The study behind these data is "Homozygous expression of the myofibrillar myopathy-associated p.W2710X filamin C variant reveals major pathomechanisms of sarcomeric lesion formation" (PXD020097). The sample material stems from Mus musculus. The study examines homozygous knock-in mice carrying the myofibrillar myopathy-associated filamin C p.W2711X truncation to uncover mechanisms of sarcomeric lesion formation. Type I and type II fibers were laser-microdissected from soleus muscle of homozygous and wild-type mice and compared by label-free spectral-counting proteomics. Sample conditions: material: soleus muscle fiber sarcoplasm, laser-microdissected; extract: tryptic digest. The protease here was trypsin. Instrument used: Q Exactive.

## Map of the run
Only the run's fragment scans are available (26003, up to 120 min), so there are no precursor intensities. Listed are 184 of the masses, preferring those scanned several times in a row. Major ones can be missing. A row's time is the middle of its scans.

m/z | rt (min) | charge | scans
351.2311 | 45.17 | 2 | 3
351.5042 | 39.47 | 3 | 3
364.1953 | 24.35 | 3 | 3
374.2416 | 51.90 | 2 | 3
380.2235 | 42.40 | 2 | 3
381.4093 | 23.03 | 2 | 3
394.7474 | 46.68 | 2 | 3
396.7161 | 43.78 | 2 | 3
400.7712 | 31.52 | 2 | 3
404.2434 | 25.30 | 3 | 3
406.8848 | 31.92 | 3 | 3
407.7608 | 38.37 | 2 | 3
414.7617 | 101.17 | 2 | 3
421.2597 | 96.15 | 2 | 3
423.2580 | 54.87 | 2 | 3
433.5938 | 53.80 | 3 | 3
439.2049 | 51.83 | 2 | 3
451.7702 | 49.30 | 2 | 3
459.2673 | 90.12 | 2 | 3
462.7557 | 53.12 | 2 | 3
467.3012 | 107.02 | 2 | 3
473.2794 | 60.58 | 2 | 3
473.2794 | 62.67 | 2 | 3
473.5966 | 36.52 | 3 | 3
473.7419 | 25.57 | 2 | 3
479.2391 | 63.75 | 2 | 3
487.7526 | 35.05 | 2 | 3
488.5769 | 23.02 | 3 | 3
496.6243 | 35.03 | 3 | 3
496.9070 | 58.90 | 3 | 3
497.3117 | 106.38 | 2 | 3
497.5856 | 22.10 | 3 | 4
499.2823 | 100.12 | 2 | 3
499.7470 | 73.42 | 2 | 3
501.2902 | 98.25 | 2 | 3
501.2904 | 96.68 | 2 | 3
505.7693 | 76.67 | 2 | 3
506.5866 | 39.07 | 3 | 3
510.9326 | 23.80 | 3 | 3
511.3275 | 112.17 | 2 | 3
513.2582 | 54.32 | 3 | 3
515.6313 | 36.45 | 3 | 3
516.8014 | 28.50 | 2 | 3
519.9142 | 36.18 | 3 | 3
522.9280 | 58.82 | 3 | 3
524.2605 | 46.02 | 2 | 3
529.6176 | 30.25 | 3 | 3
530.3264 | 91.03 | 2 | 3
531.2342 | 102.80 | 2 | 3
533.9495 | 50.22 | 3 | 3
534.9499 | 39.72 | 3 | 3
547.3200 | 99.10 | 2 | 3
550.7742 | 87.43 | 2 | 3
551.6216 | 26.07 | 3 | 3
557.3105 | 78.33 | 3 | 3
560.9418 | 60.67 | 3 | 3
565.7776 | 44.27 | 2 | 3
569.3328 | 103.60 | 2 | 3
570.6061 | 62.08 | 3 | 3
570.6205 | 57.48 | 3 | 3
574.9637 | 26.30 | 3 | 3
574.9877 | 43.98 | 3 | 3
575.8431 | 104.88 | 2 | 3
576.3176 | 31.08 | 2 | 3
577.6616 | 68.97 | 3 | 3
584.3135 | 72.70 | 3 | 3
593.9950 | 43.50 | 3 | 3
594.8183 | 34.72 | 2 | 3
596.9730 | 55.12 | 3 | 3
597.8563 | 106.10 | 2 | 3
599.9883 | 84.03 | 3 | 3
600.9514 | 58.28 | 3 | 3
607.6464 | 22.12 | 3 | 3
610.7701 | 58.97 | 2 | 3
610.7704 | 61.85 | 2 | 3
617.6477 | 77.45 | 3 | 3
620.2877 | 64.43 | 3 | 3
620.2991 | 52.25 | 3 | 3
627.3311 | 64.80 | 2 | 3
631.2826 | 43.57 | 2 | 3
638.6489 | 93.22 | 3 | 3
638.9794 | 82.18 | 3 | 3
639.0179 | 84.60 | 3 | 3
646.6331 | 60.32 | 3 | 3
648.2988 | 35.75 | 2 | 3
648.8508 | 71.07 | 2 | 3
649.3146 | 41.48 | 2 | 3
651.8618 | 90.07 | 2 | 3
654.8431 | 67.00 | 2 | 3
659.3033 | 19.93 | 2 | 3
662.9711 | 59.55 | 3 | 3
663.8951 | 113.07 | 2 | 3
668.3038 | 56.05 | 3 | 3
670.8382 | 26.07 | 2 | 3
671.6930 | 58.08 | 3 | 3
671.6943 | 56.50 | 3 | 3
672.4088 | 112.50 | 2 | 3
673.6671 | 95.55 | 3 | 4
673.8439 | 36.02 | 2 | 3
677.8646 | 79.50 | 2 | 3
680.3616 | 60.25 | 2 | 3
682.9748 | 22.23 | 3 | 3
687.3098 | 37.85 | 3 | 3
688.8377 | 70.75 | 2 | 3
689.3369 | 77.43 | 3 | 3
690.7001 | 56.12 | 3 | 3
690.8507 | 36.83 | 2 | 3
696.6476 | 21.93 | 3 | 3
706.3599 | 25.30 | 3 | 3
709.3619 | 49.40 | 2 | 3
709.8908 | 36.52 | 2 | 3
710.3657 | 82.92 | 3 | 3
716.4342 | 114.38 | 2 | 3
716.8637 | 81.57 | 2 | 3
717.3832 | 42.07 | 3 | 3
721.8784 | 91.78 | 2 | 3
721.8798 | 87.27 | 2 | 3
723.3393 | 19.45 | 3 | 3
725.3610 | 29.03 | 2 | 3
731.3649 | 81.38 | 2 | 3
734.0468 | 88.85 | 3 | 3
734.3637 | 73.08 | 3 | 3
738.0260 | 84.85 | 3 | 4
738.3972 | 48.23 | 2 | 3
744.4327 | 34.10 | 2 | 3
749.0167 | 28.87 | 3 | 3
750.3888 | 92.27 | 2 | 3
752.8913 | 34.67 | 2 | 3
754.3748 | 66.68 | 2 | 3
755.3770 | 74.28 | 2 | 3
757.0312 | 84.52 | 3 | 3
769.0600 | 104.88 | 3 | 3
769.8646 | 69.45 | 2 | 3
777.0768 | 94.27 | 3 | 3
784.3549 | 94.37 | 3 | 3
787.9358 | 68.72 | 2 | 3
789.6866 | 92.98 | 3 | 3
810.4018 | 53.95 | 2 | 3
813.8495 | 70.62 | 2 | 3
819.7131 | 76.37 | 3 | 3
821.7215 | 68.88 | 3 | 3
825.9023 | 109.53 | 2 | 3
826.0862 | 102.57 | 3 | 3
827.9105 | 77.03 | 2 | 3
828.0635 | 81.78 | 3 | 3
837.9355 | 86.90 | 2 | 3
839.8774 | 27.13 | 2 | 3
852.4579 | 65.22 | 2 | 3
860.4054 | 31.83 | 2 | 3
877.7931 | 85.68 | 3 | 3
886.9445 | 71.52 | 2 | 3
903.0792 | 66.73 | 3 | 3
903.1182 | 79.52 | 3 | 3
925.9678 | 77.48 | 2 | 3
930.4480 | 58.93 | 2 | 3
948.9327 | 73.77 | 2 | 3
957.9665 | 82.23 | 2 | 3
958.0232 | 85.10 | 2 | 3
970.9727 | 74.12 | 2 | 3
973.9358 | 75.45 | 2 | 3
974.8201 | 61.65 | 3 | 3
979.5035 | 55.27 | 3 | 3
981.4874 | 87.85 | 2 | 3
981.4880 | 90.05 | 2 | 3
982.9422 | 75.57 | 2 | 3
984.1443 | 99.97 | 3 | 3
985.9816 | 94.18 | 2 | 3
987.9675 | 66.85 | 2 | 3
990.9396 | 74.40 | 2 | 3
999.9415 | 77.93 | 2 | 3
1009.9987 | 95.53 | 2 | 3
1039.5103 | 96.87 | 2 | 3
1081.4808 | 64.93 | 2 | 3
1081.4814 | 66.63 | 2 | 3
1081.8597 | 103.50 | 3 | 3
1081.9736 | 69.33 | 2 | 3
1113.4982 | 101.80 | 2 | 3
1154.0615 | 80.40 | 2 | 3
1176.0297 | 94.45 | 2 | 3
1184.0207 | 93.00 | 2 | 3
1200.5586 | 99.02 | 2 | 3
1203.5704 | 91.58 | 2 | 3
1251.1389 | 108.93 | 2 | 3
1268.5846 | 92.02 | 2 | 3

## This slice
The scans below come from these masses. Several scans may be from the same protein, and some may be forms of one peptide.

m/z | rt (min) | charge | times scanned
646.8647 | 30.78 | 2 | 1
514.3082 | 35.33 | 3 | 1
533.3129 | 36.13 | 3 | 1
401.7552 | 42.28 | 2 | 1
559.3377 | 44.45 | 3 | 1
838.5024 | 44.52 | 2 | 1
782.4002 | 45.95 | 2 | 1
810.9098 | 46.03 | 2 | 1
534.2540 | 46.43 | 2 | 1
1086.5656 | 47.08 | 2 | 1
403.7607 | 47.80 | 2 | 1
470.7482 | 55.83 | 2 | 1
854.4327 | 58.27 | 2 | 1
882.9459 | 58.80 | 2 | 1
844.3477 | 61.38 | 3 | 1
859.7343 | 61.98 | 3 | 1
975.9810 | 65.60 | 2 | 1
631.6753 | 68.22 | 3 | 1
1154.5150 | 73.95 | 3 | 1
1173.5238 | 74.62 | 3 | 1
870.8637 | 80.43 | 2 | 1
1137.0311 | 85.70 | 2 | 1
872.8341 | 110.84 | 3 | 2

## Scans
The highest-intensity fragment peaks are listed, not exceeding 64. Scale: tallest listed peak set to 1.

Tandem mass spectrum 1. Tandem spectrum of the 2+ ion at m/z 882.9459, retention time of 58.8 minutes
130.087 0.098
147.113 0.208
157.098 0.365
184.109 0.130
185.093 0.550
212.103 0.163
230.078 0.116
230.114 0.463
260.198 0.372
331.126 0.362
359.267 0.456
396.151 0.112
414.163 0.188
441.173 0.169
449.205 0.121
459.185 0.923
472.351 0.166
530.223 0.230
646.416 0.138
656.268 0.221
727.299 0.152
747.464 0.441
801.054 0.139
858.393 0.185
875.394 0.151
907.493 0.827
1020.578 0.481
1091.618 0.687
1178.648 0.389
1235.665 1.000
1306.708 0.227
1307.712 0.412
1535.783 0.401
Peak assignments: 147.113: y1 +K, 260.198: y2 +I, 359.267: y3 +V, 472.351: y4 +I, 646.416: y6 +SS, 747.464: y7 +T, 907.493: y8 +C(cam), 1020.578: y9 +L, 1091.618: y10 +A, 1178.648: y11 +S, 1235.665: y12 +G, 1306.708: y13 +A, 1535.783: y15 +ND, 230.114: b2 +(cam)-AT, 459.185: b4 +ND, 530.223: b5 +A, 858.393: b9, 130.087: y1-NH3, 212.103: b2-H2O, 441.173: b4-H2O, 656.268: b7-H2O, 727.299: b8-H2O, 230.078: internal ND, 331.126: internal TND
Best candidate: (cam)-ATNDAGSALC(cam)TSSIVIK
Reliability: 0.40
Other candidates: none close

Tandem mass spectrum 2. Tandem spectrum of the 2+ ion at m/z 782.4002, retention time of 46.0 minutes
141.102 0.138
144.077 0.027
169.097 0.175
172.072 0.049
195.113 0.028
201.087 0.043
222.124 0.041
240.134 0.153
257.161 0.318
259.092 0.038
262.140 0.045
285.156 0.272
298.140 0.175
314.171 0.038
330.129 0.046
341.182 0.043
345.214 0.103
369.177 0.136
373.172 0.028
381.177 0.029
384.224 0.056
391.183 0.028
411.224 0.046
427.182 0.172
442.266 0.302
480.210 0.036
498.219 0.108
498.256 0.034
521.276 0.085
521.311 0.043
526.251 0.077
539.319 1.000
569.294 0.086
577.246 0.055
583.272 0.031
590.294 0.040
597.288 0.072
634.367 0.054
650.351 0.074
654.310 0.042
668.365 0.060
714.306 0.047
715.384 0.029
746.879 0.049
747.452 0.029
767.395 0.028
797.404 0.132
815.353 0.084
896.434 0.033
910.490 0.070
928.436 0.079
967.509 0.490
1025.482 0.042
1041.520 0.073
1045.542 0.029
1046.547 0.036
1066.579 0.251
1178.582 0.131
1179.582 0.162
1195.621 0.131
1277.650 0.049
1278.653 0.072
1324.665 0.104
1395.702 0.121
Peak assignments: 345.214: y3 +PTK, 442.266: y4 +P, 539.319: y5 +P, 668.365: y6 +E, 797.404: y7 +E, 910.490: y8 +I, 967.509: y9 +G, 1066.579: y10 +V, 1195.621: y11 +E, 1324.665: y12 +E, 1395.702: y13 +A, 746.879: y14^2+ +P, 169.097: b2 +AP, 240.134: b3 +A, 369.177: b4 +E, 498.219: b5 +E, 597.288: b6 +V, 654.310: b7 +G, 767.395: b8 +I, 896.434: b9 +E, 1025.482: b10 +E, 521.311: y5-H2O, 650.351: y6-H2O, 222.124: b3-H2O, 480.210: b5-H2O, 141.102: a2, 341.182: a4, 569.294: a6, 195.113: internal PP, 201.087: internal AE, 259.092: internal EE, 298.140: internal PAE, 330.129: internal AEE, 427.182: internal PAEE, 526.251: internal PAEEV, 583.272: internal PAEEVG
Best candidate: APAEEVGIEEPPPTK
Reliability: 0.99
Other candidates: none close

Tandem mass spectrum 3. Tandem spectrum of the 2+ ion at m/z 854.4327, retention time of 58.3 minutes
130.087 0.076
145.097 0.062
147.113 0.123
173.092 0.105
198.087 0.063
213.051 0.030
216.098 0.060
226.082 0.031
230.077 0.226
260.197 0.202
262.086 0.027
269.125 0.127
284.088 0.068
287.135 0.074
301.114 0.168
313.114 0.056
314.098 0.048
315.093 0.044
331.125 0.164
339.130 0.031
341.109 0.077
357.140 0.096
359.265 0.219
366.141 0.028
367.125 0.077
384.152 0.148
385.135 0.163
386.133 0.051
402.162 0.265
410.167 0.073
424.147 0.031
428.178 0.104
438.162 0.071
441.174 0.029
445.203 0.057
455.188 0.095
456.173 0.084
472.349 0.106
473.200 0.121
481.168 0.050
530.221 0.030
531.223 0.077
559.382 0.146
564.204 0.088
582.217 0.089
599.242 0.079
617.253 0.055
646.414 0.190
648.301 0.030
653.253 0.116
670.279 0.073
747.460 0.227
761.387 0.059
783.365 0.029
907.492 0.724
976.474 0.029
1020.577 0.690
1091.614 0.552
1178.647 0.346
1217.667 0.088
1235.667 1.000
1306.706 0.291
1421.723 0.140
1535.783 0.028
Peak assignments: 147.113: y1 +K, 260.197: y2 +I, 359.265: y3 +V, 472.349: y4 +I, 559.382: y5 +S, 646.414: y6 +S, 747.460: y7 +T, 907.492: y8 +C(cam), 1020.577: y9 +L, 1091.614: y10 +A, 1178.647: y11 +S, 1235.667: y12 +G, 1306.706: y13 +A, 1421.723: y14 +D, 1535.783: y15 +N, 173.092: b2 +AT, 287.135: b3 +N, 402.162: b4 +D, 473.200: b5 +A, 530.221: b6 +G, 617.253: b7 +S, 130.087: y1-NH3, 1217.667: y12-H2O, 269.125: b3-H2O, 384.152: b4-H2O, 385.135: b4-NH3, 455.188: b5-H2O, 456.173: b5-NH3, 599.242: b7-H2O, 670.279: b8-H2O, 783.365: b9-H2O, 145.097: a2, 445.203: a5, 198.087: internal TN-H2O, 216.098: internal TN, 230.077: internal ND, 262.086: internal C(cam)T, 301.114: internal NDA, 313.114: internal TND-H2O, 331.125: internal TND
Best candidate: ATNDAGSALC(cam)TSSIVIK
Reliability: 0.99
Other candidates: none close

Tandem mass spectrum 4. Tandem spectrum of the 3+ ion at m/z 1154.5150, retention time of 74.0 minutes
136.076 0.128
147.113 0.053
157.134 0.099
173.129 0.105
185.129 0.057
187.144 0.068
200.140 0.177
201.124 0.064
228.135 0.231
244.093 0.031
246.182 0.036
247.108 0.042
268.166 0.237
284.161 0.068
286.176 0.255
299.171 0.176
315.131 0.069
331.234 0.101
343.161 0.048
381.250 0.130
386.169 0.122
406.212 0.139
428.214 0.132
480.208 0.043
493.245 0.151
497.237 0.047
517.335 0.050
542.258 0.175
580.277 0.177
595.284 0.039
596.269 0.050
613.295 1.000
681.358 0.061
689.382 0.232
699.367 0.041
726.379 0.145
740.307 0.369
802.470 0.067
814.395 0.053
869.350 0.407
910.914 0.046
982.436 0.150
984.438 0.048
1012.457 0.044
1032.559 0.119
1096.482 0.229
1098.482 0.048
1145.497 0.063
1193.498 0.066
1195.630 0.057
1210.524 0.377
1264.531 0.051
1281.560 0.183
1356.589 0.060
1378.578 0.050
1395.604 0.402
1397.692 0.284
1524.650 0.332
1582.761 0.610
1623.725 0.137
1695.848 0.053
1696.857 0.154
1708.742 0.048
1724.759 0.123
Peak assignments: 147.113: y1 +K, 246.182: y2 +V, 406.212: y3 +C(cam), 493.245: y4 +S, 580.277: y5 +S, 740.307: y6 +C(cam), 869.350: y7 +E, 982.436: y8 +L, 1096.482: y9 +N, 1210.524: y10 +N, 1281.560: y11 +A, 1395.604: y12 +N, 1524.650: y13 +E, 1623.725: y14 +V, 1724.759: y15 +T, 185.129: b2 +AL, 286.176: b3 +T, 699.367: b7, 814.395: b8 +D, 1145.497: b11 +DTD, 1193.498: y10-NH3, 1264.531: y11-NH3, 1378.578: y12-NH3, 268.166: b3-H2O, 381.250: b4-H2O, 681.358: b7-H2O, 1012.457: b10-H2O, 1356.589: b14-H2O, 157.134: a2, 173.129: internal TV-CO, 200.140: internal IN-CO, 201.124: internal TV, 228.135: internal IN, 244.093: internal EN, 315.131: internal ENA, 343.161: internal IND, 136.076: imm(Y)
Best candidate: ALTINDADDTDAGTYTVTVENANNLEC(cam)SSC(cam)VK
Reliability: 0.99
Other candidates: none close

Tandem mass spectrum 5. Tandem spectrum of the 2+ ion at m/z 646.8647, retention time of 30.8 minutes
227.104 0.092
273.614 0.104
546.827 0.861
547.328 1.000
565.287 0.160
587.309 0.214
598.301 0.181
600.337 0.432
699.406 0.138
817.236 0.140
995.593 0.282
Peak assignments: 600.337: y5, 699.406: y6 +V, 995.593: y9 +PAK, 546.827: y10^2+ +P, 565.287: b11-NH3^2+, 227.104: internal PE, 547.328: y10^2+ iso1
Best candidate: EAPPAKVPEVQK
Reliability: 0.90
Other candidates: none close

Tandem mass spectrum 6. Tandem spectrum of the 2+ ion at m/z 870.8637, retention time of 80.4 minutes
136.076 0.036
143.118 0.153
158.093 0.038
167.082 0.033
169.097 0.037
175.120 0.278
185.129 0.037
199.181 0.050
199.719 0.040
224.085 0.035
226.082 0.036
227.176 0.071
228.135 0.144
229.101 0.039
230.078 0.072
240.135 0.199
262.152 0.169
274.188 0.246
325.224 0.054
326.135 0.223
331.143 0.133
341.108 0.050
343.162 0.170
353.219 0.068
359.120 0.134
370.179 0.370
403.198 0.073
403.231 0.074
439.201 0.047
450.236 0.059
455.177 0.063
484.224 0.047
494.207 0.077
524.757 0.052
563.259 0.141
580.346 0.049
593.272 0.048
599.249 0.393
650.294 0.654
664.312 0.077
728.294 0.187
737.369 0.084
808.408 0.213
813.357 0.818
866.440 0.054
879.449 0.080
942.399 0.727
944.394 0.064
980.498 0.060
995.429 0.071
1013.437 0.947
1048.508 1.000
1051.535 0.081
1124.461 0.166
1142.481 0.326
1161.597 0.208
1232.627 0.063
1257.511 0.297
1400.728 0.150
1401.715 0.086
Peak assignments: 175.120: y1 +R, 274.188: y2 +V, 403.231: y3 +E, 563.259: y4 +C(cam), 650.294: y5 +S, 813.357: y6 +Y, 942.399: y7 +E, 1013.437: y8 +A, 1142.481: y9 +E, 1257.511: y10 +D, 370.179: b3 +C(pyrocam)LL, 484.224: b4 +N, 599.249: b5 +D, 728.294: b6 +E, 158.093: y1-NH3, 995.429: y8-H2O, 1124.461: y9-H2O, 229.101: a2, 199.181: internal LL-CO, 227.176: internal LL, 228.135: internal LN, 230.078: internal ND, 341.108: internal NDE-H2O, 343.162: internal LND, 359.120: internal NDE, 136.076: imm(Y)
Best candidate: C(pyrocam)LLNDEAEYSC(cam)EVR
Reliability: 0.70
Other candidates: none close

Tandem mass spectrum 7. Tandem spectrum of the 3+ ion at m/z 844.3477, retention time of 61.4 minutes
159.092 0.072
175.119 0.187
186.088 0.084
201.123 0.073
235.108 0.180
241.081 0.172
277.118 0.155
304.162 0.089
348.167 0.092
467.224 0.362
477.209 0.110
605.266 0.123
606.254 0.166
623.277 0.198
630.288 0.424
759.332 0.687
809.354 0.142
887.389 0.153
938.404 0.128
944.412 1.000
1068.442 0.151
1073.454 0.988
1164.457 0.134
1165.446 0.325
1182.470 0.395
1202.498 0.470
Peak assignments: 175.119: y1 +R, 304.162: y2 +E, 467.224: y3 +Y, 630.288: y4 +Y, 759.332: y5 +E, 887.389: y6 +Q, 944.412: y7 +G, 1073.454: y8 +E, 1202.498: y9 +E, 623.277: b5, 809.354: b6 +W, 938.404: b7 +E, 1182.470: b9 +ED, 348.167: b3-NH3, 477.209: b4-NH3, 605.266: b5-H2O, 606.254: b5-NH3, 1164.457: b9-H2O, 1165.446: b9-NH3, 186.088: internal GQ, 277.118: internal FE, 159.092: imm(W)
Best candidate: QVHEEWEEDFEEGQEYYER
Reliability: 0.99
Other candidates: none close

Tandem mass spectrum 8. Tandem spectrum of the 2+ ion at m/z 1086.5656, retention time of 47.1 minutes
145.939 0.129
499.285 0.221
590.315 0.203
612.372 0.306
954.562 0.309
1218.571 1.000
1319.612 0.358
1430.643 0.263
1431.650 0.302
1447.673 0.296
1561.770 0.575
Peak assignments: 590.315: y5, 1218.571: y10, 1319.612: y11 +T, 1447.673: y12 +Q, 499.285: b5, 612.372: b6 +L, 954.562: b9 +LQT, 1430.643: y12-NH3, 1431.650: y12-NH3 iso1
Best candidate: LKGEALLQTPEC(cam)EIKEEGK
Reliability: 0.90
Other candidates: none close

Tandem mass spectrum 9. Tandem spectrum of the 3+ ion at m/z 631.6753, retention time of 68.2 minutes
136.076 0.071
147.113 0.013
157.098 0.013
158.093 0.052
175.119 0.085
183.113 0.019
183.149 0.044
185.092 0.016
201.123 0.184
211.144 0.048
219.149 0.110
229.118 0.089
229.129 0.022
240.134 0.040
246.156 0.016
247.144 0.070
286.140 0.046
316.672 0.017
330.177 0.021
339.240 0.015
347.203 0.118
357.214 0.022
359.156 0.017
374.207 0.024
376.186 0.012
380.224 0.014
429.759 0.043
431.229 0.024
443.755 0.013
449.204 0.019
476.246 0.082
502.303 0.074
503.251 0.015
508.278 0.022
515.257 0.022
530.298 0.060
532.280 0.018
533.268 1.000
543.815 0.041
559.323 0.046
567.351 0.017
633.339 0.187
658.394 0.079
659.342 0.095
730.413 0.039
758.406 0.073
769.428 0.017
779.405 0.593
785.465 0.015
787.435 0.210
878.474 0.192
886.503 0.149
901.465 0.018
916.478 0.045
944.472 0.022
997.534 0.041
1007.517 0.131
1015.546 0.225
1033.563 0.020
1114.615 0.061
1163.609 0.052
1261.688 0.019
Peak assignments: 175.119: y1 +R, 246.156: y2 +A, 347.203: y3 +T, 476.246: y4 +E, 533.268: y5 +G, 316.672: y6^2+ +V, 779.405: y7 +F, 878.474: y8 +V, 1007.517: y9 +E, 1163.609: y11 +GV, 229.118: b2 +VE, 357.214: b3 +K, 567.351: b5 +PL, 730.413: b6 +Y, 787.435: b7 +G, 886.503: b8 +V, 443.755: b8^2+, 1015.546: b9 +E, 508.278: b9^2+, 1114.615: b10 +V, 1261.688: b11 +F, 158.093: y1-NH3, 229.129: y2-NH3, 330.177: y3-NH3, 515.257: y5-H2O, 431.229: y8-NH3^2+, 769.428: b7-H2O, 997.534: b9-H2O, 201.123: a2, 157.098: internal GV, 183.149: internal PL-CO, 211.144: internal PL, 219.149: internal VF-CO, 247.144: internal VF, 286.140: internal GVE, 339.240: internal KPL, 359.156: internal GETA, 374.207: internal PLY, 376.186: internal EVF, 449.204: internal YGVE, 502.303: internal KPLY, 530.298: internal PLYGV, 659.342: internal PLYGVE, 136.076: imm(Y)
Best candidate: VEKPLYGVEVFVGETAR
Reliability: 0.99
Other candidates: none close

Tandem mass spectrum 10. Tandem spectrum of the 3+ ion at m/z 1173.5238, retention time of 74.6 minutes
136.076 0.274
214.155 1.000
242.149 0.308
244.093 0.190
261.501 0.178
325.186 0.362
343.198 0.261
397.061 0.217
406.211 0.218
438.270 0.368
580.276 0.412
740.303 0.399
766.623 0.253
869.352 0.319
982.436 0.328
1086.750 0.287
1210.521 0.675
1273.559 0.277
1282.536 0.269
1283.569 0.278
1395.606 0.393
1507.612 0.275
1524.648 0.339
Peak assignments: 406.211: y3 +C(cam)VK, 580.276: y5 +SS, 740.303: y6 +C(cam), 869.352: y7 +E, 982.436: y8 +L, 1210.521: y10 +NN, 1395.606: y12 +NA, 1524.648: y13 +E, 242.149: b2 +(cam)-AL, 343.198: b3 +T, 1273.559: b12, 1507.612: y13-NH3, 325.186: b3-H2O, 438.270: b4-H2O, 214.155: a2, 244.093: internal EN, 136.076: imm(Y)
Best candidate: (cam)-ALTINDADDTDAGTYTVTVENANNLEC(cam)SSC(cam)VK
Reliability: 0.40
Other candidates: none close

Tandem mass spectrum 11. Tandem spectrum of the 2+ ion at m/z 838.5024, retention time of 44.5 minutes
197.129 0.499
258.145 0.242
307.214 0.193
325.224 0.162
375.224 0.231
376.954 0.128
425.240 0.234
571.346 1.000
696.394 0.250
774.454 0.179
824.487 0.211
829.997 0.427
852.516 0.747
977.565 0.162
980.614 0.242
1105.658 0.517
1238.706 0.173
Peak assignments: 375.224: y3 +VEK, 571.346: y5 +PV, 852.516: y8 +PAI, 980.614: y9 +K, 1238.706: y11 +EE, 774.454: y14^2+ +PVI, 325.224: b3 +KPV, 696.394: b6 +IEE, 824.487: b7 +K, 1105.658: b10 +PAI, 258.145: y2-H2O, 307.214: b3-H2O, 829.997: prec-NH3^2+, 197.129: internal PV, 425.240: internal PVVE
Best candidate: KPVIEEKPAIPVVEK
Reliability: 0.99
Other candidates: none close

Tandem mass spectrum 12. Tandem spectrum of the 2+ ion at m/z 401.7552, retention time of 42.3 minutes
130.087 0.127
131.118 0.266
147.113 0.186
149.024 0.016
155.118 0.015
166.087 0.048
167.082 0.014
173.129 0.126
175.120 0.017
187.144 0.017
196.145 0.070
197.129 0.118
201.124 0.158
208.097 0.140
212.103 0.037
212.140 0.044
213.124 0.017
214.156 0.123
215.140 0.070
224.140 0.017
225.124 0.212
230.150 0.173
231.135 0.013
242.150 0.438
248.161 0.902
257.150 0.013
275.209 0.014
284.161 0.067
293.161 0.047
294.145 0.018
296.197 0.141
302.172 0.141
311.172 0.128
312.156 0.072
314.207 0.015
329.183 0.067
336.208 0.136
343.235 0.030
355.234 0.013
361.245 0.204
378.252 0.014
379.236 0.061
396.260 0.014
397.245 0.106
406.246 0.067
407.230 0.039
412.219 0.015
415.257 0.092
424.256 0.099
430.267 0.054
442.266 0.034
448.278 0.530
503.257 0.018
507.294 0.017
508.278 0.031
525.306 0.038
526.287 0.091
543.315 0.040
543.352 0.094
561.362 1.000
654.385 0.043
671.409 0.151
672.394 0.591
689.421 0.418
Peak assignments: 147.113: y1 +K, 248.161: y2 +T, 361.245: y3 +I, 448.278: y4 +S, 561.362: y5 +I, 689.421: y6 +Q, 242.150: b2 +IQ, 355.234: b3 +I, 442.266: b4 +S, 130.087: y1-NH3, 230.150: y2-H2O, 231.135: y2-NH3, 343.235: y3-H2O, 430.267: y4-H2O, 543.352: y5-H2O, 671.409: y6-H2O, 672.394: y6-NH3, 336.208: y6-H2O^2+, 224.140: b2-H2O, 225.124: b2-NH3, 424.256: b4-H2O, 214.156: a2, 173.129: internal IS-CO, 187.144: internal IT-CO, 197.129: internal IT-H2O, 201.124: internal IS, 215.140: internal IT, 284.161: internal SIT-H2O, 296.197: internal ISI-H2O, 302.172: internal SIT, 311.172: internal QIS-H2O, 314.207: internal ISI, 329.183: internal QIS, 415.257: internal ISIT
Best candidate: IQISITK
Reliability: 0.99
Other candidates: none close

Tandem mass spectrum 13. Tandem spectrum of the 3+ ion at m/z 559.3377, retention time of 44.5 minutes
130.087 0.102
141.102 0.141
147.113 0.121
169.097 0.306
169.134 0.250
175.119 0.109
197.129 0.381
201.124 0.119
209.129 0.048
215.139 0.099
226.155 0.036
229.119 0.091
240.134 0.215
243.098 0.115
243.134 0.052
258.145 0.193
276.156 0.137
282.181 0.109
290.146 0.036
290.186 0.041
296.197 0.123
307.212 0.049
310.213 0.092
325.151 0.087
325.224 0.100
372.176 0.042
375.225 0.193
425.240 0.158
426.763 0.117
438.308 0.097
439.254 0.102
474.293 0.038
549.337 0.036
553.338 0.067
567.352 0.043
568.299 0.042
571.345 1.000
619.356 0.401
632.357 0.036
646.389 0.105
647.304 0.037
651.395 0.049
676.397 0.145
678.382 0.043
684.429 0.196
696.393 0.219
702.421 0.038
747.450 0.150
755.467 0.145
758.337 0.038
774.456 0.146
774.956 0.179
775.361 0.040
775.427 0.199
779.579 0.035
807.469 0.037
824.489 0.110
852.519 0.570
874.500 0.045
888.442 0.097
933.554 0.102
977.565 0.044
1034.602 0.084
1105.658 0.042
The same neutral mass as scan 11, at another charge and at about the same time. The peaks in common include scan 11's b3, b6, b7, b10, y3, y5, y8 and y14^2+.
Peak assignments: 147.113: y1 +K, 276.156: y2 +E, 375.225: y3 +V, 474.293: y4 +V, 571.345: y5 +P, 684.429: y6 +I, 755.467: y7 +A, 852.519: y8 +P, 426.763: y8^2+, 676.397: y12^2+, 774.456: y14^2+ +PV, 226.155: b2 +KP, 325.224: b3 +V, 438.308: b4 +I, 567.352: b5 +E, 696.393: b6 +E, 824.489: b7 +K, 1105.658: b10 +PAI, 553.338: b10^2+, 651.395: b12^2+ +PV, 130.087: y1-NH3, 258.145: y2-H2O, 209.129: b2-NH3, 307.212: b3-H2O, 549.337: b5-H2O, 678.382: b6-H2O, 807.469: b7-NH3, 141.102: internal PA-CO, 169.097: internal PA, 169.134: internal PV-CO, 197.129: internal PV, 201.124: internal VE-CO, 215.139: internal IE-CO, 229.119: internal VE, 243.134: internal IE, 282.181: internal PAI, 296.197: internal PVV, 310.213: internal PVI, 372.176: internal IEE, 425.240: internal PVVE, 439.254: internal PVIE, 568.299: internal PVIEE, 774.956: y14^2+ iso1
Best candidate: KPVIEEKPAIPVVEK
Reliability: 0.99
Other candidates: none close
Looks chimeric with: QAAAAAASTSVKPIFSR, 3+, precursor 559.31. Ions: 175.119: y1, 619.356: y5, 747.450: y6, 933.554: y8, 1034.602: y9

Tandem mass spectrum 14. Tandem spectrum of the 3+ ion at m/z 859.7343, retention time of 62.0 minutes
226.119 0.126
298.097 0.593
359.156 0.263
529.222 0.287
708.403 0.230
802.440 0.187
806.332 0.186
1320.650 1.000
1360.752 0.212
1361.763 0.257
Peak assignments: 708.403: y6, 1320.650: y12, 298.097: b2 +C(cam)H, 806.332: b6, 529.222: b8^2+ +HN
Best candidate: C(cam)HYMTIHNVTPDDEGVYSVIAR
Reliability: 0.60
Other candidates: none close

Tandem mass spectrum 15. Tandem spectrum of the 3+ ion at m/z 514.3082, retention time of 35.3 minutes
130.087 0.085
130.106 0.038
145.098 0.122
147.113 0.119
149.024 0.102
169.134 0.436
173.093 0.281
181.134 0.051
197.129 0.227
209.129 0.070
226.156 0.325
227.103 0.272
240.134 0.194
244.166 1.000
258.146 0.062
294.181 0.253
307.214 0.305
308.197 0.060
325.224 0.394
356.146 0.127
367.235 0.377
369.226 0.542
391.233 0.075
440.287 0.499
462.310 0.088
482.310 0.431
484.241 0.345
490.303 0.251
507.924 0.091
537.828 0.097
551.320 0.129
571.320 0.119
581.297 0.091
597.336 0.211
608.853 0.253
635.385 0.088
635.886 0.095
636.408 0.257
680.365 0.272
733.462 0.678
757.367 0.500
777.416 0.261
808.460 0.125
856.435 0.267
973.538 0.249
Peak assignments: 147.113: y1 +K, 244.166: y2 +P, 440.287: y4 +PV, 636.408: y6 +PV, 733.462: y7 +P, 367.235: y7^2+, 608.853: y11^2+, 226.156: b2 +KP, 325.224: b3 +V, 551.320: b5 +PE, 680.365: b6 +E, 808.460: b7 +K, 130.087: y1-NH3, 209.129: b2-NH3, 307.214: b3-H2O, 308.197: b3-NH3, 169.134: internal PV-CO, 197.129: internal PV, 227.103: internal PE, 240.134: internal EK-H2O, 258.146: internal EK, 294.181: internal PVP, 356.146: internal PEE, 391.233: internal PPVP, 484.241: internal PEEK, 490.303: internal PPVPV, 581.297: internal PEEKP
Best candidate: KPVPEEKPPVPVPK
Reliability: 0.99
Other candidates: none close

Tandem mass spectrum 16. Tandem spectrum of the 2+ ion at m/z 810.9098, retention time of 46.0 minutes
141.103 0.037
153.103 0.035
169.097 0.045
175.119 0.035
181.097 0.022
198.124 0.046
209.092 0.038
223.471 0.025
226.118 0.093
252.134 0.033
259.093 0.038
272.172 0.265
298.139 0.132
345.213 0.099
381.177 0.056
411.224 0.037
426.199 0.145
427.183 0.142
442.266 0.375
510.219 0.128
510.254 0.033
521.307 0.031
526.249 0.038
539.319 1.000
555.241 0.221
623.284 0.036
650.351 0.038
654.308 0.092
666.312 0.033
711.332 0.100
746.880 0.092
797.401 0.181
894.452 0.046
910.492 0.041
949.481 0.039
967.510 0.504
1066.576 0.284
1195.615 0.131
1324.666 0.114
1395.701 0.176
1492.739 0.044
Relative to scan 2, the neutral mass is about 57.02 Da heavier. Recurring here: that scan's y7, y8, y9, y10, y11, y12, y13 and y14^2+. Moved by the same mass: that scan's b2 to 226.118, b4 to 426.199, b5 to 555.241, b6 to 654.308, b7 to 711.332.
Peak assignments: 345.213: y3 +PTK, 442.266: y4 +P, 539.319: y5 +P, 797.401: y7 +EE, 910.492: y8 +I, 967.510: y9 +G, 1066.576: y10 +V, 1195.615: y11 +E, 1324.666: y12 +E, 1395.701: y13 +A, 746.880: y14^2+ +P, 226.118: b2 +(cam)-AP, 426.199: b4 +AE, 555.241: b5 +E, 654.308: b6 +V, 711.332: b7 +G, 521.307: y5-H2O, 650.351: y6-H2O, 198.124: a2, 141.103: internal PA-CO, 169.097: internal PA, 259.093: internal EE, 298.139: internal PAE, 427.183: internal PAEE, 526.249: internal PAEEV
Best candidate: (cam)-APAEEVGIEEPPPTK
Reliability: 0.85
Other candidates: none close

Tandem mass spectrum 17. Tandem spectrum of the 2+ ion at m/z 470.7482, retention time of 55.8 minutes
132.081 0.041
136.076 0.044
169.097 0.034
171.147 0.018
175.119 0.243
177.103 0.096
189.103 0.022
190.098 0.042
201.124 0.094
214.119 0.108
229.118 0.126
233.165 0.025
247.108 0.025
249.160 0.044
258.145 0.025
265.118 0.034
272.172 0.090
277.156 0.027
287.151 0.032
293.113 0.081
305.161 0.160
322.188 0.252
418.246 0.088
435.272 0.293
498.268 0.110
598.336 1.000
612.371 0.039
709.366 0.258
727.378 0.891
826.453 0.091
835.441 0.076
Peak assignments: 175.119: y1 +R, 322.188: y2 +F, 435.272: y3 +L, 598.336: y4 +Y, 727.378: y5 +E, 826.453: y6 +V, 214.119: b3 +GGV, 305.161: y2-NH3, 418.246: y3-NH3, 709.366: y5-H2O, 201.124: internal VE-CO, 229.118: internal VE, 249.160: internal YL-CO, 265.118: internal EY-CO, 277.156: internal YL, 293.113: internal EY, 136.076: imm(Y)
Best candidate: GGVEYLFR
Reliability: 0.99
Other candidates: none close

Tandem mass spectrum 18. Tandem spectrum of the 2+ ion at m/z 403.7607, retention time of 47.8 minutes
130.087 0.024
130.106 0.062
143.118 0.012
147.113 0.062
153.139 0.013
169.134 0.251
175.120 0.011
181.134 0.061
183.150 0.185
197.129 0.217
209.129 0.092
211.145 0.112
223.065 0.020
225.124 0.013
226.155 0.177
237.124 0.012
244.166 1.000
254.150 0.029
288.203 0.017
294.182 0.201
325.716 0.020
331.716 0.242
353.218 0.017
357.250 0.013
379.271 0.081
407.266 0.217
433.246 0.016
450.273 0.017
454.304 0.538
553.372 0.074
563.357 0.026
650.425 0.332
Peak assignments: 147.113: y1 +K, 244.166: y2 +P, 357.250: y3 +I, 454.304: y4 +P, 553.372: y5 +V, 650.425: y6 +P, 325.716: y6^2+, 254.150: b2 +(cam)-VP, 353.218: b3 +V, 450.273: b4 +P, 563.357: b5 +I, 130.087: y1-NH3, 226.155: a2, 169.134: internal PV-CO, 183.150: internal PI-CO, 197.129: internal PV, 211.145: internal PI, 294.182: internal PVP, 407.266: internal PVPI
Best candidate: (cam)-VPVPIPK
Reliability: 0.90
Other candidates: none close

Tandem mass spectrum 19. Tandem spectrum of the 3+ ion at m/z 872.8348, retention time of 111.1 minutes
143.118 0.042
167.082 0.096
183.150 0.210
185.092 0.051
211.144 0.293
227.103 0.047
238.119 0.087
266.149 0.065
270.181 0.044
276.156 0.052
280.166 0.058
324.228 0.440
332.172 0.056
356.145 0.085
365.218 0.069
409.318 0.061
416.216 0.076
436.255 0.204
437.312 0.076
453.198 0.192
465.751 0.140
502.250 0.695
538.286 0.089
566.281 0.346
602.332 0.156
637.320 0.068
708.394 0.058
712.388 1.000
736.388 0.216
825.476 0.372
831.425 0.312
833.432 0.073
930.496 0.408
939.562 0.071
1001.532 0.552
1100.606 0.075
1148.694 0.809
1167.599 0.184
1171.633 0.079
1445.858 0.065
Peak assignments: 276.156: y2 +EK, 502.250: y4 +PE, 712.388: y6 +PL, 825.476: y7 +L, 1148.694: y10 +PLL, 1445.858: y13 +PSI, 365.218: b4, 736.388: b7 +EEI, 833.432: b8 +P, 930.496: b9 +P, 1001.532: b10 +A, 1100.606: b11 +V, 1171.633: b12 +A, 143.118: a2, 708.394: a7, 167.082: internal PS-H2O, 183.150: internal IP-CO, 185.092: internal PS, 211.144: internal IP, 227.103: internal PE, 266.149: internal PPA, 324.228: internal IPL, 356.145: internal PEE, 436.255: internal PPAVA, 437.312: internal IPLL, 453.198: internal PPEE, 566.281: internal PPEEI
Best candidate: AVPPEEIPPAVAPSIPLLLPLPEEK
Reliability: 0.99
Other candidates: none close

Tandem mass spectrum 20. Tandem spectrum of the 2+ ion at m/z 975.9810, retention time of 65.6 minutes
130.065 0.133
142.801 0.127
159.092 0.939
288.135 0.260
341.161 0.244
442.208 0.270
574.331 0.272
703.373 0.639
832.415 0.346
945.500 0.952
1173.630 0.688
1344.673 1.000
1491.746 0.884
Peak assignments: 574.331: y5, 703.373: y6 +E, 832.415: y7 +E, 945.500: y8 +L, 1344.673: y12, 1491.746: y13 +F, 341.161: b3-H2O, 442.208: b4-H2O, 288.135: internal TW, 159.092: imm(W)
Best candidate: ATWTFGDQVLEEGDRVK
Reliability: 0.90
Other candidates: none close

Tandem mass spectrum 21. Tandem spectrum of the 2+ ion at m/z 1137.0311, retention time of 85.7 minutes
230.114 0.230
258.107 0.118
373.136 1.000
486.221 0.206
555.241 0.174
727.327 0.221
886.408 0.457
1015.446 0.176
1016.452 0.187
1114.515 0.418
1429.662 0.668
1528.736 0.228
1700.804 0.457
Peak assignments: 886.408: y7, 1015.446: y8 +E, 1114.515: y9 +V, 1429.662: y12 +TDV, 1528.736: y13 +V, 1700.804: y15 +AT, 258.107: b2 +(cam)-AE, 373.136: b3 +D, 486.221: b4 +L, 555.241: b5-H2O, 727.327: b7-H2O, 230.114: a2, 1016.452: y8 iso1
Best candidate: (cam)-AEDLSATVTDVVEGQEYSFR
Reliability: 0.35
Other candidates: none close

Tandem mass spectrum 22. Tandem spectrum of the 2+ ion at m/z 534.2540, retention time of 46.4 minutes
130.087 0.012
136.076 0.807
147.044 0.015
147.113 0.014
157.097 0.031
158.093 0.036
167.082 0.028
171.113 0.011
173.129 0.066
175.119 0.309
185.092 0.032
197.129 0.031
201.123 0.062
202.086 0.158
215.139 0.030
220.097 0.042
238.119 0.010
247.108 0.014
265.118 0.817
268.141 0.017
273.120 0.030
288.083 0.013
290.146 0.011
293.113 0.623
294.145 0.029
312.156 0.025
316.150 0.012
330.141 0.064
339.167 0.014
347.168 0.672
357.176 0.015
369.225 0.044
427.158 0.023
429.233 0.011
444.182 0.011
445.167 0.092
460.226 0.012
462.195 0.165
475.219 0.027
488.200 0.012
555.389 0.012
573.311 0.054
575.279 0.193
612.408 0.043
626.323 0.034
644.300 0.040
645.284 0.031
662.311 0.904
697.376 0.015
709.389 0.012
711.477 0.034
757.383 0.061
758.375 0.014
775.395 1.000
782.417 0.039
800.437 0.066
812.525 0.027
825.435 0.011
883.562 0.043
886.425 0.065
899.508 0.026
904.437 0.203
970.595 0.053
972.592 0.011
Peak assignments: 175.119: y1 +R, 290.146: y2 +D, 347.168: y3 +G, 462.195: y4 +D, 575.279: y5 +I, 662.311: y6 +S, 775.395: y7 +I, 904.437: y8 +E, 293.113: b2 +YE, 158.093: y1-NH3, 273.120: y2-NH3, 330.141: y3-NH3, 444.182: y4-H2O, 445.167: y4-NH3, 644.300: y6-H2O, 645.284: y6-NH3, 757.383: y7-H2O, 758.375: y7-NH3, 886.425: y8-H2O, 475.219: b4-H2O, 265.118: a2, 173.129: internal IS-CO, 201.123: internal IS, 288.083: internal DGD, 316.150: internal SID, 429.233: internal ISID, 136.076: imm(Y)
Best candidate: YEISIDGDR
Reliability: 0.99
Other candidates: none close

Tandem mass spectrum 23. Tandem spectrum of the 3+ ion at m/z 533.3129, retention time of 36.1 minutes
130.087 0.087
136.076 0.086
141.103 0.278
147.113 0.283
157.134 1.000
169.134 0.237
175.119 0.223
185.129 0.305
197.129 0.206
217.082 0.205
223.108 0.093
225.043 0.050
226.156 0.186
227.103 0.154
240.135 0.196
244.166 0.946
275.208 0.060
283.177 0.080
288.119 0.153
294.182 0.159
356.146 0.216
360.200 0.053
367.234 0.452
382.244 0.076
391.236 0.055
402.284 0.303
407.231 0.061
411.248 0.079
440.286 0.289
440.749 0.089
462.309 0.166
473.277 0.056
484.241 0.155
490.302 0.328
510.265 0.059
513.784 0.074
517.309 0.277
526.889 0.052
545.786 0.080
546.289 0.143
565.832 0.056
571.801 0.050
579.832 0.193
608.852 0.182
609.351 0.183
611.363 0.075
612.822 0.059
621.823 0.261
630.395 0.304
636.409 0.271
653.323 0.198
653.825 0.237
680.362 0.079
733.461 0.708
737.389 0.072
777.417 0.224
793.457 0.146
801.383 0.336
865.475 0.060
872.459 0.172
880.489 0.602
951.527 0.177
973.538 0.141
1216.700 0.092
Peak assignments: 147.113: y1 +K, 244.166: y2 +P, 440.286: y4 +PV, 636.409: y6 +PV, 733.461: y7 +P, 367.234: y7^2+, 1216.700: y11, 608.852: y11^2+, 283.177: b2 +(cam)-KP, 382.244: b3 +V, 737.389: b6 +PEE, 865.475: b7 +K, 579.832: b10^2+ +PPV, 130.087: y1-NH3, 226.156: y2-H2O, 294.182: internal PVP, 356.146: internal PEE, 391.236: internal PPVP, 484.241: internal PEEK, 490.302: internal PPVPV, 680.362: internal PVPEEK, 609.351: y11^2+ iso1
Best candidate: (cam)-KPVPEEKPPVPVPK
Reliability: 0.40
Other candidates: K(cam)PVPEEKPPVPVPK [0.25]
Too few site-determining ions to place the modification firmly.

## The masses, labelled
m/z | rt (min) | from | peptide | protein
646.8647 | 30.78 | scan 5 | EAPPAKVPEVQK | Ttn
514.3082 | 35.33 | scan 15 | KPVPEEKPPVPVPK | Ttn
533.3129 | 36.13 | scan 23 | (cam)-KPVPEEKPPVPVPK (only a guess) | Ttn, if the peptide is right
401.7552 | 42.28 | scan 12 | IQISITK | Ttn
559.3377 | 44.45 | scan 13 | KPVIEEKPAIPVVEK | Ttn
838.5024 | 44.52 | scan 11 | KPVIEEKPAIPVVEK | Ttn
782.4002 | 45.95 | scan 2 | APAEEVGIEEPPPTK | Ttn
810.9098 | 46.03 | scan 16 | (cam)-APAEEVGIEEPPPTK | Ttn
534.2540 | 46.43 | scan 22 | YEISIDGDR | Ttn
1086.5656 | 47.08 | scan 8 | LKGEALLQTPEC(cam)EIKEEGK | Ttn
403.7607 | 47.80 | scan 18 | (cam)-VPVPIPK | Ttn
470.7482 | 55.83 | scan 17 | GGVEYLFR | Ttn
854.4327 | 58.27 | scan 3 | ATNDAGSALC(cam)TSSIVIK | Ttn
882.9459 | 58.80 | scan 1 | (cam)-ATNDAGSALC(cam)TSSIVIK (only a guess) | Ttn, if the peptide is right
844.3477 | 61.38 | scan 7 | QVHEEWEEDFEEGQEYYER | Ttn
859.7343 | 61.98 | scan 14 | C(cam)HYMTIHNVTPDDEGVYSVIAR (uncertain) | Ttn, if the peptide is right
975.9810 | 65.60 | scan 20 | ATWTFGDQVLEEGDRVK | Ttn
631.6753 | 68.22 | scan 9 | VEKPLYGVEVFVGETAR | Ttn
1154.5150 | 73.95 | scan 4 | ALTINDADDTDAGTYTVTVENANNLEC(cam)SSC(cam)VK | Ttn
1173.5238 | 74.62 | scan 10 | (cam)-ALTINDADDTDAGTYTVTVENANNLEC(cam)SSC(cam)VK (only a guess) | Ttn, if the peptide is right
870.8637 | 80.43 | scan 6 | C(pyrocam)LLNDEAEYSC(cam)EVR (uncertain) | Ttn, if the peptide is right
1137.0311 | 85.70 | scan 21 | (cam)-AEDLSATVTDVVEGQEYSFR (only a guess) | Ttn, if the peptide is right
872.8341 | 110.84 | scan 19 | AVPPEEIPPAVAPSIPLLLPLPEEK | Ttn

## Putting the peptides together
- Scans 2, 3, 4, 5, 7, 8, 9, 11, 12, 13, 15, 16, 17, 18, 19, 20 and 22: 15 peptides of Titin (Ttn, A2ASS6). These scans cover residues 9212-9228, 9591-9599, 9839-9863, 9998-10016, 10187-10193, 10253-10264, 10494-10508, 10724-10730, 10914-10927, 12441-12455, 13057-13088, 13542-13558, 13930-13948, 14945-14952 and 15215-15231 of its 35213 residues. Scans 1, 6, 10, 14, 21 and 23 may belong here too.